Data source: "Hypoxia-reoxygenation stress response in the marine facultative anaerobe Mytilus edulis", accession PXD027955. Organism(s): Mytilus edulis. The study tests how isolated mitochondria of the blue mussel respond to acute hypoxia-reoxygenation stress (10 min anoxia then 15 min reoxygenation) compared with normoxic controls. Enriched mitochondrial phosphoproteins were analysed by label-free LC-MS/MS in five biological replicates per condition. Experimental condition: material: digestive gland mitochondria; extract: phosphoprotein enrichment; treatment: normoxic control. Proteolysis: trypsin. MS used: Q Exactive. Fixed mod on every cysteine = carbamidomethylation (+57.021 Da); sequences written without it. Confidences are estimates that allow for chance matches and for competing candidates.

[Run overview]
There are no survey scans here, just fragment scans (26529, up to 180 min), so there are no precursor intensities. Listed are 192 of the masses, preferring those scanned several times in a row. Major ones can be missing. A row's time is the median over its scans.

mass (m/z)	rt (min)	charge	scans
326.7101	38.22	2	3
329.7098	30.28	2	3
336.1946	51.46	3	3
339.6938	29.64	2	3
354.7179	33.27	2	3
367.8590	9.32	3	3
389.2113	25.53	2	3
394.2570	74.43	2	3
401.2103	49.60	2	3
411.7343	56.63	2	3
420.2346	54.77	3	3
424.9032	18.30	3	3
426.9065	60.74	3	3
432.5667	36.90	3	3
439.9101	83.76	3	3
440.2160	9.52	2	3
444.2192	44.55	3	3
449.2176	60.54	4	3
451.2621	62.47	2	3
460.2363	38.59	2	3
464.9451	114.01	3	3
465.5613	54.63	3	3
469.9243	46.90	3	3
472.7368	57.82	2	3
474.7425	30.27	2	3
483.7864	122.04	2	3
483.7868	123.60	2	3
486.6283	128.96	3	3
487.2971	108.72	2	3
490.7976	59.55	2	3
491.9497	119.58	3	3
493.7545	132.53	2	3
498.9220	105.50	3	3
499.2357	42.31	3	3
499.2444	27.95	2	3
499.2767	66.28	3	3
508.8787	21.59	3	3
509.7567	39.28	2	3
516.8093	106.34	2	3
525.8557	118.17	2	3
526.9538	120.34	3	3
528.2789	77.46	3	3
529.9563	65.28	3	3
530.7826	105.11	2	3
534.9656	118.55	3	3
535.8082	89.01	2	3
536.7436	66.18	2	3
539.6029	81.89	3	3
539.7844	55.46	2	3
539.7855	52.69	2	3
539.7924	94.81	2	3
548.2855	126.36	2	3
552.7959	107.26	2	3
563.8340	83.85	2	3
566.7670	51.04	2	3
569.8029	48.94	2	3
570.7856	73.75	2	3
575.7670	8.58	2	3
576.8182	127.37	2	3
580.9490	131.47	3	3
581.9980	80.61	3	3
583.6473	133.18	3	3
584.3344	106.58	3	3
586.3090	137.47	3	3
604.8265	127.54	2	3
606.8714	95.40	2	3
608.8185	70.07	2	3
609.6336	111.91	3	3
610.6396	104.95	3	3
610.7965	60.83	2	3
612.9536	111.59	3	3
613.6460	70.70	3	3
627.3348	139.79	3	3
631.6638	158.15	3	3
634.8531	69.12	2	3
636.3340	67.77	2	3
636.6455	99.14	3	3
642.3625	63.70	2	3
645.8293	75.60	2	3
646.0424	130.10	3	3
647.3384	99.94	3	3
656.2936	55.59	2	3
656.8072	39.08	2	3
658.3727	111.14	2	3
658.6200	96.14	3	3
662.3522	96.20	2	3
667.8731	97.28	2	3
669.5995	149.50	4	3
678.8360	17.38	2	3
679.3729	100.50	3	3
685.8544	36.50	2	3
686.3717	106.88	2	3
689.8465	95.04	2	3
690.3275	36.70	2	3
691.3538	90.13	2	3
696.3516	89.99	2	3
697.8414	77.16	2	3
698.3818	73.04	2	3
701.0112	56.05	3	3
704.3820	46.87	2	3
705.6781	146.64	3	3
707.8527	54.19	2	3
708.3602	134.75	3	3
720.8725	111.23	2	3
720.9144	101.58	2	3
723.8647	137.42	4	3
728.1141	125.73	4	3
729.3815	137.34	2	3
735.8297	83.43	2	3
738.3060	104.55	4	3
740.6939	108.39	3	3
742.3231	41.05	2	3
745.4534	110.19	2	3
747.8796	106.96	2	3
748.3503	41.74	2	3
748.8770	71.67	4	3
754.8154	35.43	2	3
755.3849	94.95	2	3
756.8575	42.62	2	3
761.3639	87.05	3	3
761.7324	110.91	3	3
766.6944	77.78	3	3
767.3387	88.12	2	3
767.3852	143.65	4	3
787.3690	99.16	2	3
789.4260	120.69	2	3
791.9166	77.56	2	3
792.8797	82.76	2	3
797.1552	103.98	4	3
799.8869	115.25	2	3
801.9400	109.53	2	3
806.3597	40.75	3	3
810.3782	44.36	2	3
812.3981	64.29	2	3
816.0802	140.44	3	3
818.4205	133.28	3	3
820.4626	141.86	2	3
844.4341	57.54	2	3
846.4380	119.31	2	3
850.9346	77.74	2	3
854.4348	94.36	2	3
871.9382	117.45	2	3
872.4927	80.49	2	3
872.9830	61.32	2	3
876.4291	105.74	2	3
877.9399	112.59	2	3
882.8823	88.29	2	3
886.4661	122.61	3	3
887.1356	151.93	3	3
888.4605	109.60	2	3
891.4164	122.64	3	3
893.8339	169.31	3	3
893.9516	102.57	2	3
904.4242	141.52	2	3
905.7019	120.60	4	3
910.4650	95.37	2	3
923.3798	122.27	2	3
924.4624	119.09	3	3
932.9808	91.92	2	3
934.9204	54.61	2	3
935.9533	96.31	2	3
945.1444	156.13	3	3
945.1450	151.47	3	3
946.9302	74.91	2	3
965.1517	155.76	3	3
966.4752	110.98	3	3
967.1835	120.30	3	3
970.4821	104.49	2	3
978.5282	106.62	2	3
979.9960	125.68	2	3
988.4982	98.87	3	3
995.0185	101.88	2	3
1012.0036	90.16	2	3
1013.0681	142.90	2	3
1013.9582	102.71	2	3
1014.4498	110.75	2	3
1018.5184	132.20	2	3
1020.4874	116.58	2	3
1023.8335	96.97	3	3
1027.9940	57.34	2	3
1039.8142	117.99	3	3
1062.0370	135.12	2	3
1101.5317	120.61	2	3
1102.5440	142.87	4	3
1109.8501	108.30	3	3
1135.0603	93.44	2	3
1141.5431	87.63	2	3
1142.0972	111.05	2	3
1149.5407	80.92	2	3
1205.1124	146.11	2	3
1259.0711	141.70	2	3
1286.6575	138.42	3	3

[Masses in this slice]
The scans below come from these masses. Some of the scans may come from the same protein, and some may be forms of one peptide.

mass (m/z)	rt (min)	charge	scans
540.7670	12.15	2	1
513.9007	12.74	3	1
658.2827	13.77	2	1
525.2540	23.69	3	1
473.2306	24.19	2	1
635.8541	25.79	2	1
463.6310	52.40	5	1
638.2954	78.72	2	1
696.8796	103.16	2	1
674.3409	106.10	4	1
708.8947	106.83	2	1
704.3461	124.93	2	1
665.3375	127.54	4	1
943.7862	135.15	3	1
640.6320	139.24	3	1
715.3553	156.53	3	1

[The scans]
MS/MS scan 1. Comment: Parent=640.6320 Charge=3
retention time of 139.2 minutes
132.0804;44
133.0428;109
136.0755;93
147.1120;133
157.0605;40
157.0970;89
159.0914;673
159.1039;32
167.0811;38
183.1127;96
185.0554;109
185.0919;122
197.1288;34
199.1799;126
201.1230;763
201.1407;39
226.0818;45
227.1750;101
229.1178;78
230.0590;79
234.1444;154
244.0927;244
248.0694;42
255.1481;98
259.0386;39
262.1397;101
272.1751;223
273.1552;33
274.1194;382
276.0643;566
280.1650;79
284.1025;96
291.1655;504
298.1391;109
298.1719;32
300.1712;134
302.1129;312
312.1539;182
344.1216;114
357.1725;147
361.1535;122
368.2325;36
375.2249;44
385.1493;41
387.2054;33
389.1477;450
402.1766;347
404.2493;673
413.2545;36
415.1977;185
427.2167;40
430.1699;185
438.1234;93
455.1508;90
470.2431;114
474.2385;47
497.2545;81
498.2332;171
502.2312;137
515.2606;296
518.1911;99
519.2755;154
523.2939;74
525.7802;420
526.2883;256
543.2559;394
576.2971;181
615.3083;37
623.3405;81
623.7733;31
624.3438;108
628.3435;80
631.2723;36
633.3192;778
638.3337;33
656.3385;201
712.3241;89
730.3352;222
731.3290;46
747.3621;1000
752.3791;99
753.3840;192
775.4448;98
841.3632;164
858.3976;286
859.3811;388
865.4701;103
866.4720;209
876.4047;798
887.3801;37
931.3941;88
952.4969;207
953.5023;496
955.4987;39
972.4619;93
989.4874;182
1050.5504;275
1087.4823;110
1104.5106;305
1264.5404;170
Peptide call: GADWLLCDIENGGDLGSK [99%]
Fragment matches: 133.0428 -> Imm-C(cam), 147.1120 -> y1, 159.0914 -> Imm-W, 199.1799 -> internal LL-CO, 201.1230 -> internal DI-CO, 226.0818 -> b3-H2O, 227.1750 -> internal LL, 229.1178 -> internal DI, 234.1444 -> y2, 244.0927 -> b3, 248.0694 -> internal CD-CO, 272.1751 -> internal WL-CO, 273.1552 -> y3-H2O, 274.1194 -> internal LC, 276.0643 -> internal CD, 291.1655 -> y3, 300.1712 -> internal WL, 302.1129 -> internal DW, 344.1216 -> internal NGGD, 387.2054 -> internal LLC, 389.1477 -> internal LCD, 402.1766 -> a4, 404.2493 -> y4, 413.2545 -> internal WLL, 415.1977 -> internal DWL, 430.1699 -> b4, 502.2312 -> internal LLCD, 515.2606 -> a5, 518.1911 -> internal CDIE, 519.2755 -> y5, 543.2559 -> b5, 576.2971 -> y6, 615.3083 -> y7-H2O, 623.7733 -> y12-H2O++, 628.3435 -> a6, 633.3192 -> y7, 638.3337 -> b6-H2O, 656.3385 -> b6, 730.3352 -> y8-NH3, 747.3621 -> y8, 858.3976 -> y9-H2O, 859.3811 -> y9-NH3, 876.4047 -> y9, 931.3941 -> b8, 972.4619 -> y10-NH3, 989.4874 -> y10, 1087.4823 -> y11-NH3, 1104.5106 -> y11, 1264.5404 -> y12

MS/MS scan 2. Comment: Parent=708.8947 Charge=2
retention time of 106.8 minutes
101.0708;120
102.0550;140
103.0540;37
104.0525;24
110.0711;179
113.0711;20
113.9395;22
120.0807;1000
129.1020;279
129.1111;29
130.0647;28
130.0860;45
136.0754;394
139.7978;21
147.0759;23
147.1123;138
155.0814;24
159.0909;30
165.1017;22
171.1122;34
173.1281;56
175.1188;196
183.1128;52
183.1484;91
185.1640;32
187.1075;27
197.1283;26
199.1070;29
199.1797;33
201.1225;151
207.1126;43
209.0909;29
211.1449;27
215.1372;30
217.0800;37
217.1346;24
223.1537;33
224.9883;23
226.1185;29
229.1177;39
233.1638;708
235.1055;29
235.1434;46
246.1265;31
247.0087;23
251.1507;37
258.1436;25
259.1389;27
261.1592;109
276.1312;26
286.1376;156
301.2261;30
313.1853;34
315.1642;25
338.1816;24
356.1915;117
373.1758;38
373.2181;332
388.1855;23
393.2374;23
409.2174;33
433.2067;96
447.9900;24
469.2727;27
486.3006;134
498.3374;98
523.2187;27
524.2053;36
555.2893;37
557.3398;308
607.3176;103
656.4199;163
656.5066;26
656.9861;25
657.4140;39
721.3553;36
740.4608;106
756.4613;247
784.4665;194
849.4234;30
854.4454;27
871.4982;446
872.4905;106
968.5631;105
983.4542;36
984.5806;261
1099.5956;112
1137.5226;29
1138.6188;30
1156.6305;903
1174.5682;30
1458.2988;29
Peptide call: FIGDLSQVALPTR [99%]
Fragment matches: 101.0708 -> Imm-Q, 120.0807 -> Imm-F, 171.1122 -> internal IG, 173.1281 -> internal LS-CO, 175.1188 -> y1, 183.1128 -> internal LS-H2O, 183.1484 -> internal LP-CO, 199.1070 -> internal PT, 201.1225 -> internal LS, 211.1449 -> internal LP, 229.1177 -> internal DL, 233.1638 -> a2, 259.1389 -> y2-NH3, 261.1592 -> b2, 286.1376 -> internal IGD, 315.1642 -> internal SQV, 356.1915 -> y3-NH3, 373.2181 -> y3, 433.2067 -> b4, 469.2727 -> y4-NH3, 486.3006 -> y4, 557.3398 -> y5, 784.4665 -> y7, 871.4982 -> y8, 984.5806 -> y9, 1138.6188 -> y11-H2O, 1156.6305 -> y11

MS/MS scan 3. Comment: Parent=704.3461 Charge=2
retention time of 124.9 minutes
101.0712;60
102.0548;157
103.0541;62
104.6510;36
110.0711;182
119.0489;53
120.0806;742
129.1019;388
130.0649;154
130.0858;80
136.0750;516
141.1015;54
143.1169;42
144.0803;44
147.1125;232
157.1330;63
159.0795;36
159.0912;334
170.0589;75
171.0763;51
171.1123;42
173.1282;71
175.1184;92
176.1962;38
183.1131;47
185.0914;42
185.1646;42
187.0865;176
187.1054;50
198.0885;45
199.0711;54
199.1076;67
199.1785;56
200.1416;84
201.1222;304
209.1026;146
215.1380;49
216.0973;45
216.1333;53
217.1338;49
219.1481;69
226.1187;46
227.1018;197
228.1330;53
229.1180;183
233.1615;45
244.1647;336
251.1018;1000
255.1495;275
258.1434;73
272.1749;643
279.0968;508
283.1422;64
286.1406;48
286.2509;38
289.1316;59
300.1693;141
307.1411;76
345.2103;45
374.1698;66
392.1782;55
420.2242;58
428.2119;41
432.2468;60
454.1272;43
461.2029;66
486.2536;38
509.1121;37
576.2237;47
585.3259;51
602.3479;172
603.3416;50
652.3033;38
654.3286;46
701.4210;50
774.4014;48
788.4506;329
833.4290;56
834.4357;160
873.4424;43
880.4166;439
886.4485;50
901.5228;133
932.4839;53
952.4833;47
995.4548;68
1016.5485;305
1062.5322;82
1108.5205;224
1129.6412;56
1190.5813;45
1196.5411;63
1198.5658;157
Peptide call: WILDPEFSICK [90%]
Fragment matches: 102.0548 -> Imm-E, 120.0806 -> Imm-F, 129.1019 -> y1-H2O, 130.0858 -> y1-NH3, 147.1125 -> y1, 159.0912 -> Imm-W, 272.1749 -> a2, 289.1316 -> y2-H2O, 300.1693 -> b2, 307.1411 -> y2, 374.1698 -> internal PEF, 420.2242 -> y3, 461.2029 -> internal PEFS, 654.3286 -> y5, 880.4166 -> y7, 995.4548 -> y8, 1108.5205 -> y9

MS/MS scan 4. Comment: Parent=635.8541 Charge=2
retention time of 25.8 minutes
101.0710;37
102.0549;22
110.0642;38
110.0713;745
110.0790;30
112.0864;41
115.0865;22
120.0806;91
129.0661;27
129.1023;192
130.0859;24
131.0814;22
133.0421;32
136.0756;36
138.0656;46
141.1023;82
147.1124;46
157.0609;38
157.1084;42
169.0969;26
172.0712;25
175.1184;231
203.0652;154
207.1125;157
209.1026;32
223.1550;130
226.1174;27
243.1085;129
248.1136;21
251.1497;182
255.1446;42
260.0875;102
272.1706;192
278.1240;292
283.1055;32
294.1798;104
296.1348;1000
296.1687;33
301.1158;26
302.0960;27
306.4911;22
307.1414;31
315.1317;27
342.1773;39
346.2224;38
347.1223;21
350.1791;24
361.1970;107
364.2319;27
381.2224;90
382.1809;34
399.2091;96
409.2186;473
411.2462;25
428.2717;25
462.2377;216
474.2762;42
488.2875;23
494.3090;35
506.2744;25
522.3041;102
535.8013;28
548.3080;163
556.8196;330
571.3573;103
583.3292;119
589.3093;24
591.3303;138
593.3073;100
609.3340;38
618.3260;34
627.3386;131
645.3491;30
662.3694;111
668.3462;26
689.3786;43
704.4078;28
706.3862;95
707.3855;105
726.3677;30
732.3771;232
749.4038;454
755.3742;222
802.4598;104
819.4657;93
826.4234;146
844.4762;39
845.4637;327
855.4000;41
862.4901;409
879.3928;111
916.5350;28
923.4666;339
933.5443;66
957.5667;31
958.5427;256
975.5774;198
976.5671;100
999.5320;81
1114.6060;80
Peptide call: SAHLISAYRPR [99%]
Fragment matches: 110.0713 -> Imm-H, 112.0864 -> Imm-R-NH3, 131.0814 -> a2, 136.0756 -> Imm-Y, 157.1084 -> y1-H2O, 175.1184 -> y1, 209.1026 -> internal AH, 223.1550 -> internal HL-CO, 251.1497 -> internal HL, 255.1446 -> y2-NH3, 272.1706 -> y2, 278.1240 -> b3-H2O, 296.1348 -> b3, 296.1687 -> b6-H2O++, 364.2319 -> internal HLI, 381.2224 -> a4, 409.2186 -> b4, 411.2462 -> y3-NH3, 428.2717 -> y3, 488.2875 -> y8++, 494.3090 -> a5, 522.3041 -> b5, 548.3080 -> y9-NH3++, 556.8196 -> y9++, 583.3292 -> y10-H2O++, 591.3303 -> y4, 609.3340 -> b6, 627.3386 -> p-NH3++, 645.3491 -> y5-NH3, 662.3694 -> y5, 732.3771 -> y6-NH3, 749.4038 -> y6, 844.4762 -> y7-H2O, 845.4637 -> y7-NH3, 862.4901 -> y7, 957.5667 -> y8-H2O, 958.5427 -> y8-NH3, 975.5774 -> y8, 999.5320 -> b9

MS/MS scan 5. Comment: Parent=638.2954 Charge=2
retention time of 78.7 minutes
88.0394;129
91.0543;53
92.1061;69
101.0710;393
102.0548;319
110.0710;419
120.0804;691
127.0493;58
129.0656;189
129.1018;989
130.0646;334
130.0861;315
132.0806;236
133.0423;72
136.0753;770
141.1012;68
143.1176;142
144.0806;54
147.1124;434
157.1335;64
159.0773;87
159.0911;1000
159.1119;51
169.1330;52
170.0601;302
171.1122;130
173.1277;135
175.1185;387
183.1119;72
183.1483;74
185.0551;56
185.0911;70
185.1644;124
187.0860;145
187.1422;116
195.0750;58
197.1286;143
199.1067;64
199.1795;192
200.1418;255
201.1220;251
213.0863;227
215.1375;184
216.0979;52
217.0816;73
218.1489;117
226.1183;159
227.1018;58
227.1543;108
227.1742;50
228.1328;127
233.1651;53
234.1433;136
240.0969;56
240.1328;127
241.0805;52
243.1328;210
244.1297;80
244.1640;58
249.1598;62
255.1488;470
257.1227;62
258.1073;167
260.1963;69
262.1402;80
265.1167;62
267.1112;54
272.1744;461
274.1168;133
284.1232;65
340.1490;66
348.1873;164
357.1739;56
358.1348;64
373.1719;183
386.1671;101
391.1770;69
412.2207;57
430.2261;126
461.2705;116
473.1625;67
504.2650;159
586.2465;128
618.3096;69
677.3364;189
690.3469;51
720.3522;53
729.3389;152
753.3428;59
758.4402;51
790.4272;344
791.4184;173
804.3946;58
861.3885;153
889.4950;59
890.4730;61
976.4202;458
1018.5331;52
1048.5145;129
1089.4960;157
Peptide call: WLDDQNLEDK [99%]
Fragment matches: 88.0394 -> Imm-D, 101.0710 -> Imm-Q, 102.0548 -> Imm-E, 129.1018 -> y1-H2O, 130.0861 -> y1-NH3, 147.1124 -> y1, 159.0911 -> Imm-W, 244.1297 -> y2-H2O, 262.1402 -> y2, 272.1744 -> a2, 357.1739 -> internal NLE, 358.1348 -> internal DQN, 373.1719 -> y3-H2O, 391.1770 -> y3, 473.1625 -> internal DDQN, 504.2650 -> y4, 618.3096 -> y5, 729.3389 -> y6-NH3, 861.3885 -> y7, 976.4202 -> y8, 1089.4960 -> y9

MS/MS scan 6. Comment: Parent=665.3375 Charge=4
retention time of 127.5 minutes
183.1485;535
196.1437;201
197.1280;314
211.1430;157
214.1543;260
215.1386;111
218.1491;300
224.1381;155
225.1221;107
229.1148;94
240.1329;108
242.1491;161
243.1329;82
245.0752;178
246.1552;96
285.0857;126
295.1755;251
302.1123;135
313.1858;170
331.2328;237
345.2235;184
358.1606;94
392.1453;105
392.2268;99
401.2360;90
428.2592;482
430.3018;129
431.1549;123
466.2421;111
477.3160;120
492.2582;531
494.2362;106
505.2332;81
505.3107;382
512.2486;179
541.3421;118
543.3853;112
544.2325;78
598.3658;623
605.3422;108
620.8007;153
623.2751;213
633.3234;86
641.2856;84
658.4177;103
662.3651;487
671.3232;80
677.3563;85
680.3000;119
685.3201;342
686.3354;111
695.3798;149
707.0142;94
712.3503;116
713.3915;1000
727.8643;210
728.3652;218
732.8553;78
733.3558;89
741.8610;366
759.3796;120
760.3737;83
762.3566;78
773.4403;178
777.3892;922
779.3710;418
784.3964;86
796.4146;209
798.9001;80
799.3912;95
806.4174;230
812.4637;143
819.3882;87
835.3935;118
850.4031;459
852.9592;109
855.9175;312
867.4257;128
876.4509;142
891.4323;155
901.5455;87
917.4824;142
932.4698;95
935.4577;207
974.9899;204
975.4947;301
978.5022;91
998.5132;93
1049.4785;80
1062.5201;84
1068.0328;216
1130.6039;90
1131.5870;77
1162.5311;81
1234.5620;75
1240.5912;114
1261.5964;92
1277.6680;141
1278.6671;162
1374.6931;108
Peptide call: IENHEGVAKFDEILDAVDGIM(+15.99)VAR at M+1 [99%]
Fragment matches: 215.1386 -> a2, 225.1221 -> b2-H2O, 243.1329 -> b2, 246.1552 -> y2, 345.2235 -> y3, 358.1606 -> internal DEI, 392.1453 -> internal FDE, 428.2592 -> y4-CH4SO, 466.2421 -> a4, 492.2582 -> y4, 494.2362 -> b4, 541.3421 -> y5-CH4SO, 598.3658 -> y6-CH4SO, 605.3422 -> y5, 620.8007 -> b11++, 623.2751 -> b5, 662.3651 -> y6, 680.3000 -> b6, 685.3201 -> b12++, 713.3915 -> y7-CH4SO, 732.8553 -> b13-H2O++, 733.3558 -> b13-NH3++, 741.8610 -> b13++, 759.3796 -> y7-H2O, 777.3892 -> y7, 779.3710 -> b7, 812.4637 -> y8-CH4SO, 850.4031 -> b8, 855.9175 -> b15++, 876.4509 -> y8, 891.4323 -> b16++, 978.5022 -> b9, 1062.5201 -> y10, 1240.5912 -> b11

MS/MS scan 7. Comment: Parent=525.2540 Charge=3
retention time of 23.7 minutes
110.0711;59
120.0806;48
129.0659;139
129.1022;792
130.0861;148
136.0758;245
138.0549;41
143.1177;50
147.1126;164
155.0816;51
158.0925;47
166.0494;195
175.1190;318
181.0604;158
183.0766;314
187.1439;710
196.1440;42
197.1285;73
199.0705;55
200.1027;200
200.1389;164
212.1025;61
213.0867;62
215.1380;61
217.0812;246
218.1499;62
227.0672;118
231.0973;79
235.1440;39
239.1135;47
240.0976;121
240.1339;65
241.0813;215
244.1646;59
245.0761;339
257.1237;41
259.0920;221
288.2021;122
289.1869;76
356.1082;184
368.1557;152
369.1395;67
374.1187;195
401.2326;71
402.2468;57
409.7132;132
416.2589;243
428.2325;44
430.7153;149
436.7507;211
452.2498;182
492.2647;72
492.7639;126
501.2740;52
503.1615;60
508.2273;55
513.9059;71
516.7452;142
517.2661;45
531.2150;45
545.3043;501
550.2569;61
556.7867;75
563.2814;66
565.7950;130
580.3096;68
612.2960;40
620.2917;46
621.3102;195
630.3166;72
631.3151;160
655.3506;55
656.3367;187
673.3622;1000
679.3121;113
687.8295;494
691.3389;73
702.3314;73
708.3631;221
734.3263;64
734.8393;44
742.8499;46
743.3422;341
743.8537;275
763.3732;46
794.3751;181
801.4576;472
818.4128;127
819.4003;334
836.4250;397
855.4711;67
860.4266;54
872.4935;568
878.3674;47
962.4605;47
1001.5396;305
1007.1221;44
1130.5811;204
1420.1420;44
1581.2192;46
Peptide call: AQDEEEAKQEQLR [99%]
Fragment matches: 158.0925 -> y1-NH3, 175.1190 -> y1, 183.0766 -> b2-NH3, 200.1027 -> b2, 200.1389 -> internal AK, 217.0812 -> internal DE-CO, 227.0672 -> internal DE-H2O, 231.0973 -> internal EE-CO, 241.0813 -> internal EE-H2O, 245.0761 -> internal DE, 259.0920 -> internal EE, 288.2021 -> y2, 356.1082 -> internal DEE-H2O, 374.1187 -> internal DEE, 401.2326 -> y6++, 416.2589 -> y3, 436.7507 -> y7++, 492.2647 -> y8-H2O++, 492.7639 -> y8-NH3++, 501.2740 -> y8++, 503.1615 -> internal DEEE, 545.3043 -> y4, 556.7867 -> y9-H2O++, 565.7950 -> y9++, 621.3102 -> y10-H2O++, 630.3166 -> y10++, 655.3506 -> y5-H2O, 656.3367 -> y5-NH3, 673.3622 -> y5, 679.3121 -> y11-NH3++, 687.8295 -> y11++, 742.8499 -> y12-H2O++, 743.3422 -> y12-NH3++, 801.4576 -> y6, 855.4711 -> y7-NH3, 872.4935 -> y7, 1001.5396 -> y8, 1130.5811 -> y9

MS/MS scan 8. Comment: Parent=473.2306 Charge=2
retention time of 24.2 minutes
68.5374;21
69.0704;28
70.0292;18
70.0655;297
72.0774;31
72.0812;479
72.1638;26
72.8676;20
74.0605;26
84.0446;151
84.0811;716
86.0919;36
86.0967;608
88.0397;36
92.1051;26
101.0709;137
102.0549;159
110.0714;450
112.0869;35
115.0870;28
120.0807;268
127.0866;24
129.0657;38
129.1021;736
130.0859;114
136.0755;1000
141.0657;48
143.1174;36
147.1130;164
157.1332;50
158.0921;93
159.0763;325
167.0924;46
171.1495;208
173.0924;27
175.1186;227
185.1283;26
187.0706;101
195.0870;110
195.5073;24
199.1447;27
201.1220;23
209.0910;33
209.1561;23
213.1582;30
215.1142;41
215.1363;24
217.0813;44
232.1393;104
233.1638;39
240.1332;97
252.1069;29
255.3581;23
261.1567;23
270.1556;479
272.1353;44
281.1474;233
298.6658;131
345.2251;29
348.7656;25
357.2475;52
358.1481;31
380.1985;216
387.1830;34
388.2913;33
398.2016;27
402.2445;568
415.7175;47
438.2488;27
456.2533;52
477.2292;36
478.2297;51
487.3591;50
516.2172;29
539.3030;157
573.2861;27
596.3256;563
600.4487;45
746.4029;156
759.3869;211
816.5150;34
Peptide call: DAYGHGIGR [99%]
Fragment matches: 86.0967 -> Imm-L/I, 88.0397 -> a1, 110.0714 -> Imm-H, 112.0869 -> Imm-R-NH3, 136.0755 -> Imm-Y, 158.0921 -> y1-NH3, 159.0763 -> a2, 167.0924 -> internal GH-CO, 175.1186 -> y1, 187.0706 -> b2, 195.0870 -> internal GH, 215.1142 -> y2-NH3, 232.1393 -> y2, 252.1069 -> internal GHG, 270.1556 -> y5++, 298.6658 -> y6++, 345.2251 -> y3, 358.1481 -> internal YGH, 380.1985 -> y7++, 402.2445 -> y4, 415.7175 -> y8++, 539.3030 -> y5, 596.3256 -> y6, 759.3869 -> y7

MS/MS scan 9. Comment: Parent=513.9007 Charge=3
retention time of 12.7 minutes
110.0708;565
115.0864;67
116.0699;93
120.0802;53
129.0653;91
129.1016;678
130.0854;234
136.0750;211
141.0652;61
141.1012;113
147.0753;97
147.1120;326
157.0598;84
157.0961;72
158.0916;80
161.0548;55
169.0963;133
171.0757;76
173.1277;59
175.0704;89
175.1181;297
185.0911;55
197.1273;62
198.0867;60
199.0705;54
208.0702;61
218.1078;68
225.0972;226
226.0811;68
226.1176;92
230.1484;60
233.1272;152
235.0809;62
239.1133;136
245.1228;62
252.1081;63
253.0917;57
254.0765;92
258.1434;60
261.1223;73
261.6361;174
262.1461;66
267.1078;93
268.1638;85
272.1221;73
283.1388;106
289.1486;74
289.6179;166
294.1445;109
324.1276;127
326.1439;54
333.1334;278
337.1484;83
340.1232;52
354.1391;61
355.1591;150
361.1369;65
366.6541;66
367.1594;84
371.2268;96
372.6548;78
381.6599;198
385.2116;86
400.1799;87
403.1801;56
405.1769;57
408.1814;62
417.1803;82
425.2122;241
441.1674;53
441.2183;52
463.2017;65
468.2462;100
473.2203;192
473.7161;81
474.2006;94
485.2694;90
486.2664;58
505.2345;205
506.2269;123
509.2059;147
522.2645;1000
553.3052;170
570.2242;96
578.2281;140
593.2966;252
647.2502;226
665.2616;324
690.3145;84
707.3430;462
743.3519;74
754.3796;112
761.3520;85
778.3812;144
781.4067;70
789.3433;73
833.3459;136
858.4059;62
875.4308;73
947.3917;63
Peptide call: no peptide assigned

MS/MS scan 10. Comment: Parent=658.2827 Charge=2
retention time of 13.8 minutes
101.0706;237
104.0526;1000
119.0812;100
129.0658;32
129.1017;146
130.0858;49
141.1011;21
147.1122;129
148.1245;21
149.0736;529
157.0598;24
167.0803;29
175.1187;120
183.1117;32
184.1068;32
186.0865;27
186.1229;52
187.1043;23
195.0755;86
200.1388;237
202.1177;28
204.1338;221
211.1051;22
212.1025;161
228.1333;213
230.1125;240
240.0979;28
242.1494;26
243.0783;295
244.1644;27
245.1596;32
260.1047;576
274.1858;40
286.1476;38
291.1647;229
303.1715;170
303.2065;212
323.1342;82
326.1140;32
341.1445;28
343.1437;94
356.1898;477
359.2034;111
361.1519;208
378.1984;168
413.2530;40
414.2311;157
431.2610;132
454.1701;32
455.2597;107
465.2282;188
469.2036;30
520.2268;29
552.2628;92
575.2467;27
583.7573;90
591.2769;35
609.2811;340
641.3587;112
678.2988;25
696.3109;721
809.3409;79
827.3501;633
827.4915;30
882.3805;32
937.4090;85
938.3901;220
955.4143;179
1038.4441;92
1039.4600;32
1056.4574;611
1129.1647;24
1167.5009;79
Peptide call: MQTQMSGSSSSGK [99%]
Fragment matches: 101.0706 -> Imm-Q, 104.0526 -> Imm-M, 129.1017 -> y1-H2O, 130.0858 -> y1-NH3, 147.1122 -> y1, 186.1229 -> y2-H2O, 187.1043 -> y2-NH3, 202.1177 -> internal QT-CO, 204.1338 -> y2, 212.1025 -> internal QT-H2O, 230.1125 -> internal QT, 243.0783 -> b2-NH3, 260.1047 -> b2, 291.1647 -> y3, 343.1437 -> b3-H2O, 361.1519 -> b3, 378.1984 -> y4, 465.2282 -> y5, 469.2036 -> y10-H2O++, 552.2628 -> y6, 583.7573 -> y12-H2O++, 591.2769 -> y7-H2O, 609.2811 -> y7, 678.2988 -> y8-H2O, 696.3109 -> y8, 809.3409 -> y9-H2O, 827.3501 -> y9, 937.4090 -> y10-H2O, 938.3901 -> y10-NH3, 955.4143 -> y10, 1038.4441 -> y11-H2O, 1056.4574 -> y11, 1167.5009 -> y12-NH3

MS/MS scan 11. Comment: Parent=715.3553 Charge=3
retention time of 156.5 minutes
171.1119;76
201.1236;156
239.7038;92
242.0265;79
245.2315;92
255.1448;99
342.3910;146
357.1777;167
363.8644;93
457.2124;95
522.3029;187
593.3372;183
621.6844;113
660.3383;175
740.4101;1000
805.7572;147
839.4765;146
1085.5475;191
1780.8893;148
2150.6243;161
Peptide call: DLQFGVDQGVDMVFASFIR [90%]
Fragment matches: 201.1236 -> a2, 357.1777 -> b3, 522.3029 -> y4, 593.3372 -> y5, 660.3383 -> b6, 740.4101 -> y6, 839.4765 -> y7, 1085.5475 -> y9

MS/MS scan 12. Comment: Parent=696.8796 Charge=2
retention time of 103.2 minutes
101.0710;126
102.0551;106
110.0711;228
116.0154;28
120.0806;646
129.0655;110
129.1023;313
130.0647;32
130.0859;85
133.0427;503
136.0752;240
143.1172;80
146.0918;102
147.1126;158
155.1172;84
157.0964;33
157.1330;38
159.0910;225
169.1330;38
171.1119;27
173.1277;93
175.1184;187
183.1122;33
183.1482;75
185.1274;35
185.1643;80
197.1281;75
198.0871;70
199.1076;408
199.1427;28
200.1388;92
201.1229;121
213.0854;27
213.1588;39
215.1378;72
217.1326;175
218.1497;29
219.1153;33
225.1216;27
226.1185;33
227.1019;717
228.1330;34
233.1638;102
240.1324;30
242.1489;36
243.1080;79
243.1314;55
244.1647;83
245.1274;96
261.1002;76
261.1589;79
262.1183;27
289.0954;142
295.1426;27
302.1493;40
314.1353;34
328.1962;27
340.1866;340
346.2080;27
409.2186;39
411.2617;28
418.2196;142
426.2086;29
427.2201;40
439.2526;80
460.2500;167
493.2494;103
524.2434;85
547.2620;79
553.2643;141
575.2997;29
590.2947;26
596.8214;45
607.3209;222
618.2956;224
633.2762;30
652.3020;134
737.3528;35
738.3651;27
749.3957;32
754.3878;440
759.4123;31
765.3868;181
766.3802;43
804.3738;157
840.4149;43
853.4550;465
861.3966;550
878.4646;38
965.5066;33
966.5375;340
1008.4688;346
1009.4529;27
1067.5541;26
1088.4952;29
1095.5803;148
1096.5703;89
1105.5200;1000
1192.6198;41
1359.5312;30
Peptide call: LSPEIVFFNQAK [99%]
Fragment matches: 101.0710 -> Imm-Q, 102.0551 -> Imm-E, 120.0806 -> Imm-F, 129.1023 -> y1-H2O, 130.0859 -> y1-NH3, 147.1126 -> y1, 173.1277 -> a2, 183.1122 -> b2-H2O, 200.1388 -> y2-H2O, 201.1229 -> b2, 218.1497 -> y2, 314.1353 -> internal SPE, 328.1962 -> y3-H2O, 340.1866 -> internal PEI, 346.2080 -> y3, 427.2201 -> b4, 439.2526 -> internal PEIV, 460.2500 -> y4, 590.2947 -> y5-NH3, 596.8214 -> y10++, 607.3209 -> y5, 754.3878 -> y6, 853.4550 -> y7, 966.5375 -> y8, 1095.5803 -> y9

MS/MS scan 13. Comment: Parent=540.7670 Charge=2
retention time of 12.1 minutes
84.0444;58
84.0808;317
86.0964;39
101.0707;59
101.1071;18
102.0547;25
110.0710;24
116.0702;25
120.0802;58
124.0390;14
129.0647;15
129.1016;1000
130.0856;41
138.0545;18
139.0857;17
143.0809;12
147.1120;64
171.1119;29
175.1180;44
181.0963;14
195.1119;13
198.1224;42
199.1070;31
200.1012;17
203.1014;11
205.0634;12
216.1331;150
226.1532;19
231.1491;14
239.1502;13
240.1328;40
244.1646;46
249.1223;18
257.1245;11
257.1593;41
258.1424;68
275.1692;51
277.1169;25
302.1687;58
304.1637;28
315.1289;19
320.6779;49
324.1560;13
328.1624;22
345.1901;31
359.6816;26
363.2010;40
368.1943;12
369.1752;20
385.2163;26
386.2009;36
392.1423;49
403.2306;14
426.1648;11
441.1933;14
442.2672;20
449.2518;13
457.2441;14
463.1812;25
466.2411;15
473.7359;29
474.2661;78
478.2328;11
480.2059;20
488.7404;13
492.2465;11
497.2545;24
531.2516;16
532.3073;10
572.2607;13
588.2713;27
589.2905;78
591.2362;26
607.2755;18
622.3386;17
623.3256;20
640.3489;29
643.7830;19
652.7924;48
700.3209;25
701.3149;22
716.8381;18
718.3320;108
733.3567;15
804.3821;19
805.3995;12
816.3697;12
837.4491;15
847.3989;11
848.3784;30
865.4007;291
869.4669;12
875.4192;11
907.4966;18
Peptide call: SKFEDAQQK [99%]
Fragment matches: 84.0444 -> Imm-E-H2O, 84.0808 -> Imm-K-NH3, 101.0707 -> Imm-Q, 101.1071 -> Imm-K, 102.0547 -> Imm-E, 120.0802 -> Imm-F, 129.1016 -> y1-H2O, 130.0856 -> y1-NH3, 147.1120 -> y1, 198.1224 -> b2-H2O, 199.1070 -> b2-NH3, 216.1331 -> b2, 257.1593 -> y2-H2O, 258.1424 -> y2-NH3, 275.1692 -> y2, 315.1289 -> internal DAQ, 328.1624 -> internal AQQ, 345.1901 -> b3-H2O, 363.2010 -> b3, 385.2163 -> y3-H2O, 386.2009 -> y3-NH3, 392.1423 -> internal FED, 403.2306 -> y3, 457.2441 -> y4-NH3, 463.1812 -> internal FEDA, 474.2661 -> y4, 488.7404 -> y8-NH3++, 492.2465 -> b4, 497.2545 -> y8++, 572.2607 -> y5-NH3, 589.2905 -> y5, 607.2755 -> b5, 700.3209 -> y6-H2O, 701.3149 -> y6-NH3, 718.3320 -> y6, 847.3989 -> y7-H2O, 848.3784 -> y7-NH3, 865.4007 -> y7

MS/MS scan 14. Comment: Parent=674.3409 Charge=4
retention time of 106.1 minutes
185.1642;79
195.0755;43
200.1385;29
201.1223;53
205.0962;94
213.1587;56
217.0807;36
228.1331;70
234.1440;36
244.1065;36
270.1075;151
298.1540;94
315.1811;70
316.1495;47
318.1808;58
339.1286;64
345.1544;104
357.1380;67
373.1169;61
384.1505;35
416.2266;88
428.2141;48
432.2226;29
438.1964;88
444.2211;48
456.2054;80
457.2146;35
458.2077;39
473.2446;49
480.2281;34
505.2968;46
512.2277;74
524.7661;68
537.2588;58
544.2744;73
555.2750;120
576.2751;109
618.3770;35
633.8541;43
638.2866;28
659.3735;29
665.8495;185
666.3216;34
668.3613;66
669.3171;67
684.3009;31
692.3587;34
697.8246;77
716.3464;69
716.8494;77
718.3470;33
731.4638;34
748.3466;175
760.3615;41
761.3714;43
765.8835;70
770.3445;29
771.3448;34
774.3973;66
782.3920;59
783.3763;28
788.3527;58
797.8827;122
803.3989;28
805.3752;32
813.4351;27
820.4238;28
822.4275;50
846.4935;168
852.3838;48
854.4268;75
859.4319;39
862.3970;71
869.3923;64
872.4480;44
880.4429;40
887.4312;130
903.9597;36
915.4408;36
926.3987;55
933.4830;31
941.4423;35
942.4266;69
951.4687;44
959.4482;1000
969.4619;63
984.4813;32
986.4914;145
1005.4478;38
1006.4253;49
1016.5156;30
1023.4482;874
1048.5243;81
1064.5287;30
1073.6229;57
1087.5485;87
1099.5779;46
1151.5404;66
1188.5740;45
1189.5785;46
Peptide call: GFINPGDSVVIVTGWKPGSGSTNTM(+15.99)R at M+1 [99%]
Fragment matches: 205.0962 -> b2, 270.1075 -> internal PGD, 318.1808 -> b3, 345.1544 -> internal TGW, 357.1380 -> internal PGDS, 384.1505 -> internal NPGD, 432.2226 -> b4, 444.2211 -> internal VTGW, 456.2054 -> internal PGDSV, 473.2446 -> y4-CH4SO, 480.2281 -> y10-CH4SO++, 512.2277 -> y10++, 544.2744 -> y11-CH4SO++, 555.2750 -> internal PGDSVV, 576.2751 -> y11++, 638.2866 -> y5, 669.3171 -> y12++, 684.3009 -> b7-NH3, 697.8246 -> y13++, 716.3464 -> y14-CH4SO++, 716.8494 -> y14-CH4SO++ isotope, 718.3470 -> y7-CH4SO, 748.3466 -> y14++, 760.3615 -> a8, 761.3714 -> a8 isotope, 765.8835 -> y15-CH4SO++, 770.3445 -> b8-H2O, 771.3448 -> b8-H2O isotope, 788.3527 -> b8, 797.8827 -> y15++, 805.3752 -> y8-CH4SO, 822.4275 -> y16-CH4SO++, 854.4268 -> y16++, 859.4319 -> a9, 862.3970 -> y9-CH4SO, 887.4312 -> b9, 903.9597 -> y17++, 926.3987 -> y9, 959.4482 -> y10-CH4SO, 969.4619 -> b10-NH3, 986.4914 -> b10, 1005.4478 -> y10-H2O, 1006.4253 -> y10-NH3, 1023.4482 -> y10, 1087.5485 -> y11-CH4SO, 1099.5779 -> b11, 1151.5404 -> y11, 1188.5740 -> y23++

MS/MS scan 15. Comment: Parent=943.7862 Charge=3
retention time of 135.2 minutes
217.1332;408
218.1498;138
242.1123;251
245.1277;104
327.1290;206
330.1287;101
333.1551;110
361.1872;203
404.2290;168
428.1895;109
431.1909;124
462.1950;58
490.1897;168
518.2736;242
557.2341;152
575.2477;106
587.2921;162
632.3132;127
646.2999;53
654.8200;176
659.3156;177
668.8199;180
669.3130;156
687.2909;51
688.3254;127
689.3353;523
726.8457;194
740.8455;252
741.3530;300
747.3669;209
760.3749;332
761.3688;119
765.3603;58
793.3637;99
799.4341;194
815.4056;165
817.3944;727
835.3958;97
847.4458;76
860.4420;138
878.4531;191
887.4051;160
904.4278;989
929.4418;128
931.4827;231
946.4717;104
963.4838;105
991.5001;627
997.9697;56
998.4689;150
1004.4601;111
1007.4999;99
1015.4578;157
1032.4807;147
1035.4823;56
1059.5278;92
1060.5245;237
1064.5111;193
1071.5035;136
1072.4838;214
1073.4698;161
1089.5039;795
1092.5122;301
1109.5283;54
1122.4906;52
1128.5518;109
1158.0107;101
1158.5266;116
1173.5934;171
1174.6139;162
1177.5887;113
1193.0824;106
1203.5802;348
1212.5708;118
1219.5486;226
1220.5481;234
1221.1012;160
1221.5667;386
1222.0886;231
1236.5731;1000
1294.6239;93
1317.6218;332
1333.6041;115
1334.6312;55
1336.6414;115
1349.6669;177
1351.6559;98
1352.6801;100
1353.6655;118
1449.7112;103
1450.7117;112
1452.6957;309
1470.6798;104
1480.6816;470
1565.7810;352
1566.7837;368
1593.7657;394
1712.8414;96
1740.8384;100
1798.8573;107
Peptide call: SGPFGELFRPDNYIFGQSGAGNNWAK [99%]
Fragment matches: 217.1332 -> internal PF-CO, 218.1498 -> y2, 242.1123 -> b3, 245.1277 -> internal PF, 327.1290 -> internal PDN, 333.1551 -> internal FGQ, 404.2290 -> y3, 428.1895 -> b5-H2O, 431.1909 -> internal PFGE, 490.1897 -> internal PDNY, 518.2736 -> y4, 557.2341 -> b6-H2O, 575.2477 -> b6, 632.3132 -> y5, 659.3156 -> b12++, 688.3254 -> b7, 689.3353 -> y6, 740.8455 -> b13++, 741.3530 -> b13++ isotope, 760.3749 -> y7, 817.3944 -> y8, 835.3958 -> b8, 887.4051 -> y9-NH3, 904.4278 -> y9, 991.5001 -> b9, 997.9697 -> y18++, 998.4689 -> b18-NH3++, 1015.4578 -> y10-NH3, 1032.4807 -> y10, 1035.4823 -> b19++, 1071.5035 -> y19++, 1072.4838 -> y11-NH3, 1089.5039 -> y11, 1203.5802 -> b11, 1212.5708 -> y22-NH3++, 1219.5486 -> y12-NH3, 1220.5481 -> y12-NH3 isotope, 1221.1012 -> y22++, 1236.5731 -> y12, 1294.6239 -> y23++, 1317.6218 -> b12, 1333.6041 -> b25-NH3++, 1334.6312 -> y24-NH3++, 1349.6669 -> y13, 1452.6957 -> a13, 1480.6816 -> b13, 1565.7810 -> a14, 1566.7837 -> a14 isotope, 1593.7657 -> b14, 1712.8414 -> a15, 1740.8384 -> b15

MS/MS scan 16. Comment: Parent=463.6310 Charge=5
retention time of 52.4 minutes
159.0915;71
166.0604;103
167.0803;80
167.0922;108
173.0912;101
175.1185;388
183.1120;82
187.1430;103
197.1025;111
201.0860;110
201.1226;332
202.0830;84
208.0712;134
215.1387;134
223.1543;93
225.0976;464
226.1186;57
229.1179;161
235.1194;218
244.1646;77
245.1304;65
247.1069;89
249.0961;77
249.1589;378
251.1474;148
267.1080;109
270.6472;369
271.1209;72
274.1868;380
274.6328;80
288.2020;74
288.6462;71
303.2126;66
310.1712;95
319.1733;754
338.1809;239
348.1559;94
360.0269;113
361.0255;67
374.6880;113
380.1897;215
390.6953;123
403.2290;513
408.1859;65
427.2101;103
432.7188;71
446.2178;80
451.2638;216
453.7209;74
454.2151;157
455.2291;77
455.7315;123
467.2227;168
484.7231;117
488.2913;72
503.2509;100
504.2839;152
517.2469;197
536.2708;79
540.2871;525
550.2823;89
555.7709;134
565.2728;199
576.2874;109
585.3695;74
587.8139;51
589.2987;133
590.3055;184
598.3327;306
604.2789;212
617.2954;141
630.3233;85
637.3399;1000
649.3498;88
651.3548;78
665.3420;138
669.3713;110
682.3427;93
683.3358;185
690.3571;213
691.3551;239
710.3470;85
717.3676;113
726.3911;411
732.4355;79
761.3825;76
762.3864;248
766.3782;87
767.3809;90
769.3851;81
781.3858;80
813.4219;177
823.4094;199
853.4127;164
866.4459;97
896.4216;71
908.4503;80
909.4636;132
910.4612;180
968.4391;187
Peptide call: SHLEHICKLDIDSEPHEVR [99%]
Fragment matches: 175.1185 -> y1, 197.1025 -> a2, 201.1226 -> internal LD-CO, 223.1543 -> internal HL-CO, 225.0976 -> b2, 229.1179 -> internal LD, 235.1194 -> internal PH, 249.0961 -> internal EH-H2O, 251.1474 -> internal HL, 267.1080 -> internal EH, 270.6472 -> y4++, 274.1868 -> y2, 310.1712 -> y5-H2O++, 319.1733 -> y5++, 338.1809 -> b3, 374.6880 -> y6-H2O++, 380.1897 -> internal HLE, 403.2290 -> y3, 427.2101 -> y7++, 467.2227 -> b4, 484.7231 -> y8++, 503.2509 -> b8++, 517.2469 -> internal HLEH, 540.2871 -> y4, 576.2874 -> a5, 604.2789 -> b5, 637.3399 -> y5, 717.3676 -> b6, 766.3782 -> y6, 853.4127 -> y7, 968.4391 -> y8
Probably mixed in: NSGAFYIR (2+), giving 202.0830 -> b2, 288.2020 -> y2, 451.2638 -> y3, 598.3327 -> y4, 669.3713 -> y5, 726.3911 -> y6, 813.4219 -> y7

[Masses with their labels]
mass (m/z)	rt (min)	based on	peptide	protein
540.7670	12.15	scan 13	SKFEDAQQK	protein disulfide-isomerase (A0A8S3QTX6)
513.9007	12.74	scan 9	unknown	-
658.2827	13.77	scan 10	MQTQMSGSSSSGK	Pyruvate kinase (A0A8S3U4G4)
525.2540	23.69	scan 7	AQDEEEAKQEQLR	DDRGK domain-containing protein 1 (A0A8S3VA47)
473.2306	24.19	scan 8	DAYGHGIGR	Failed axon connections-like protein (A0A8S3RD17)
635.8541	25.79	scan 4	SAHLISAYRPR	Pyruvate kinase (A0A8S3U4G4)
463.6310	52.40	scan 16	SHLEHICKLDIDSEPHEVR	Pyruvate kinase (A0A8S3U4G4)
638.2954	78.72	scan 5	WLDDQNLEDK	Anion exchange protein (A0A8S3R8E4)
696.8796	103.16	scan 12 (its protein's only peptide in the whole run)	LSPEIVFFNQAK	alpha-1,2-Mannosidase (A0A8S3TVB5) (rests on one peptide)
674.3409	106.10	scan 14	GFINPGDSVVIVTGWKPGSGSTNTM(+15.99)R at M+1	Pyruvate kinase (A0A8S3U4G4)
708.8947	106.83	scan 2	FIGDLSQVALPTR	Anion exchange protein (A0A8S3R8E4)
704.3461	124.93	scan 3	WILDPEFSICK	Failed axon connections-like protein (A0A8S3RD17)
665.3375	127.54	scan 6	IENHEGVAKFDEILDAVDGIM(+15.99)VAR at M+1	Pyruvate kinase (A0A8S3U4G4)
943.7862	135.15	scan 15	SGPFGELFRPDNYIFGQSGAGNNWAK	Tubulin beta chain (A0A8S3SMY1)
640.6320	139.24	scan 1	GADWLLCDIENGGDLGSK	Pyruvate kinase (A0A8S3U4G4)
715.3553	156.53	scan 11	DLQFGVDQGVDMVFASFIR	Pyruvate kinase (A0A8S3U4G4)

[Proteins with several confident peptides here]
- Scans 1, 4, 6, 10, 11, 14 and 16: 7 peptides of Pyruvate kinase (MEDL_53070, A0A8S3U4G4). These scans cover residues 104-116, 151-169, 311-328, 350-368, 393-416, 508-518 and 572-597 of its 651 residues.
- Scans 2 and 5: 2 peptides of Anion exchange protein (MEDL_18515, A0A8S3R8E4). These scans cover residues 244-256 and 850-859 of its 953 residues.
- Scans 3 and 8: 2 peptides of Failed axon connections-like protein (MEDL_21561, A0A8S3RD17). These scans cover residues 154-164 and 183-191 of its 285 residues.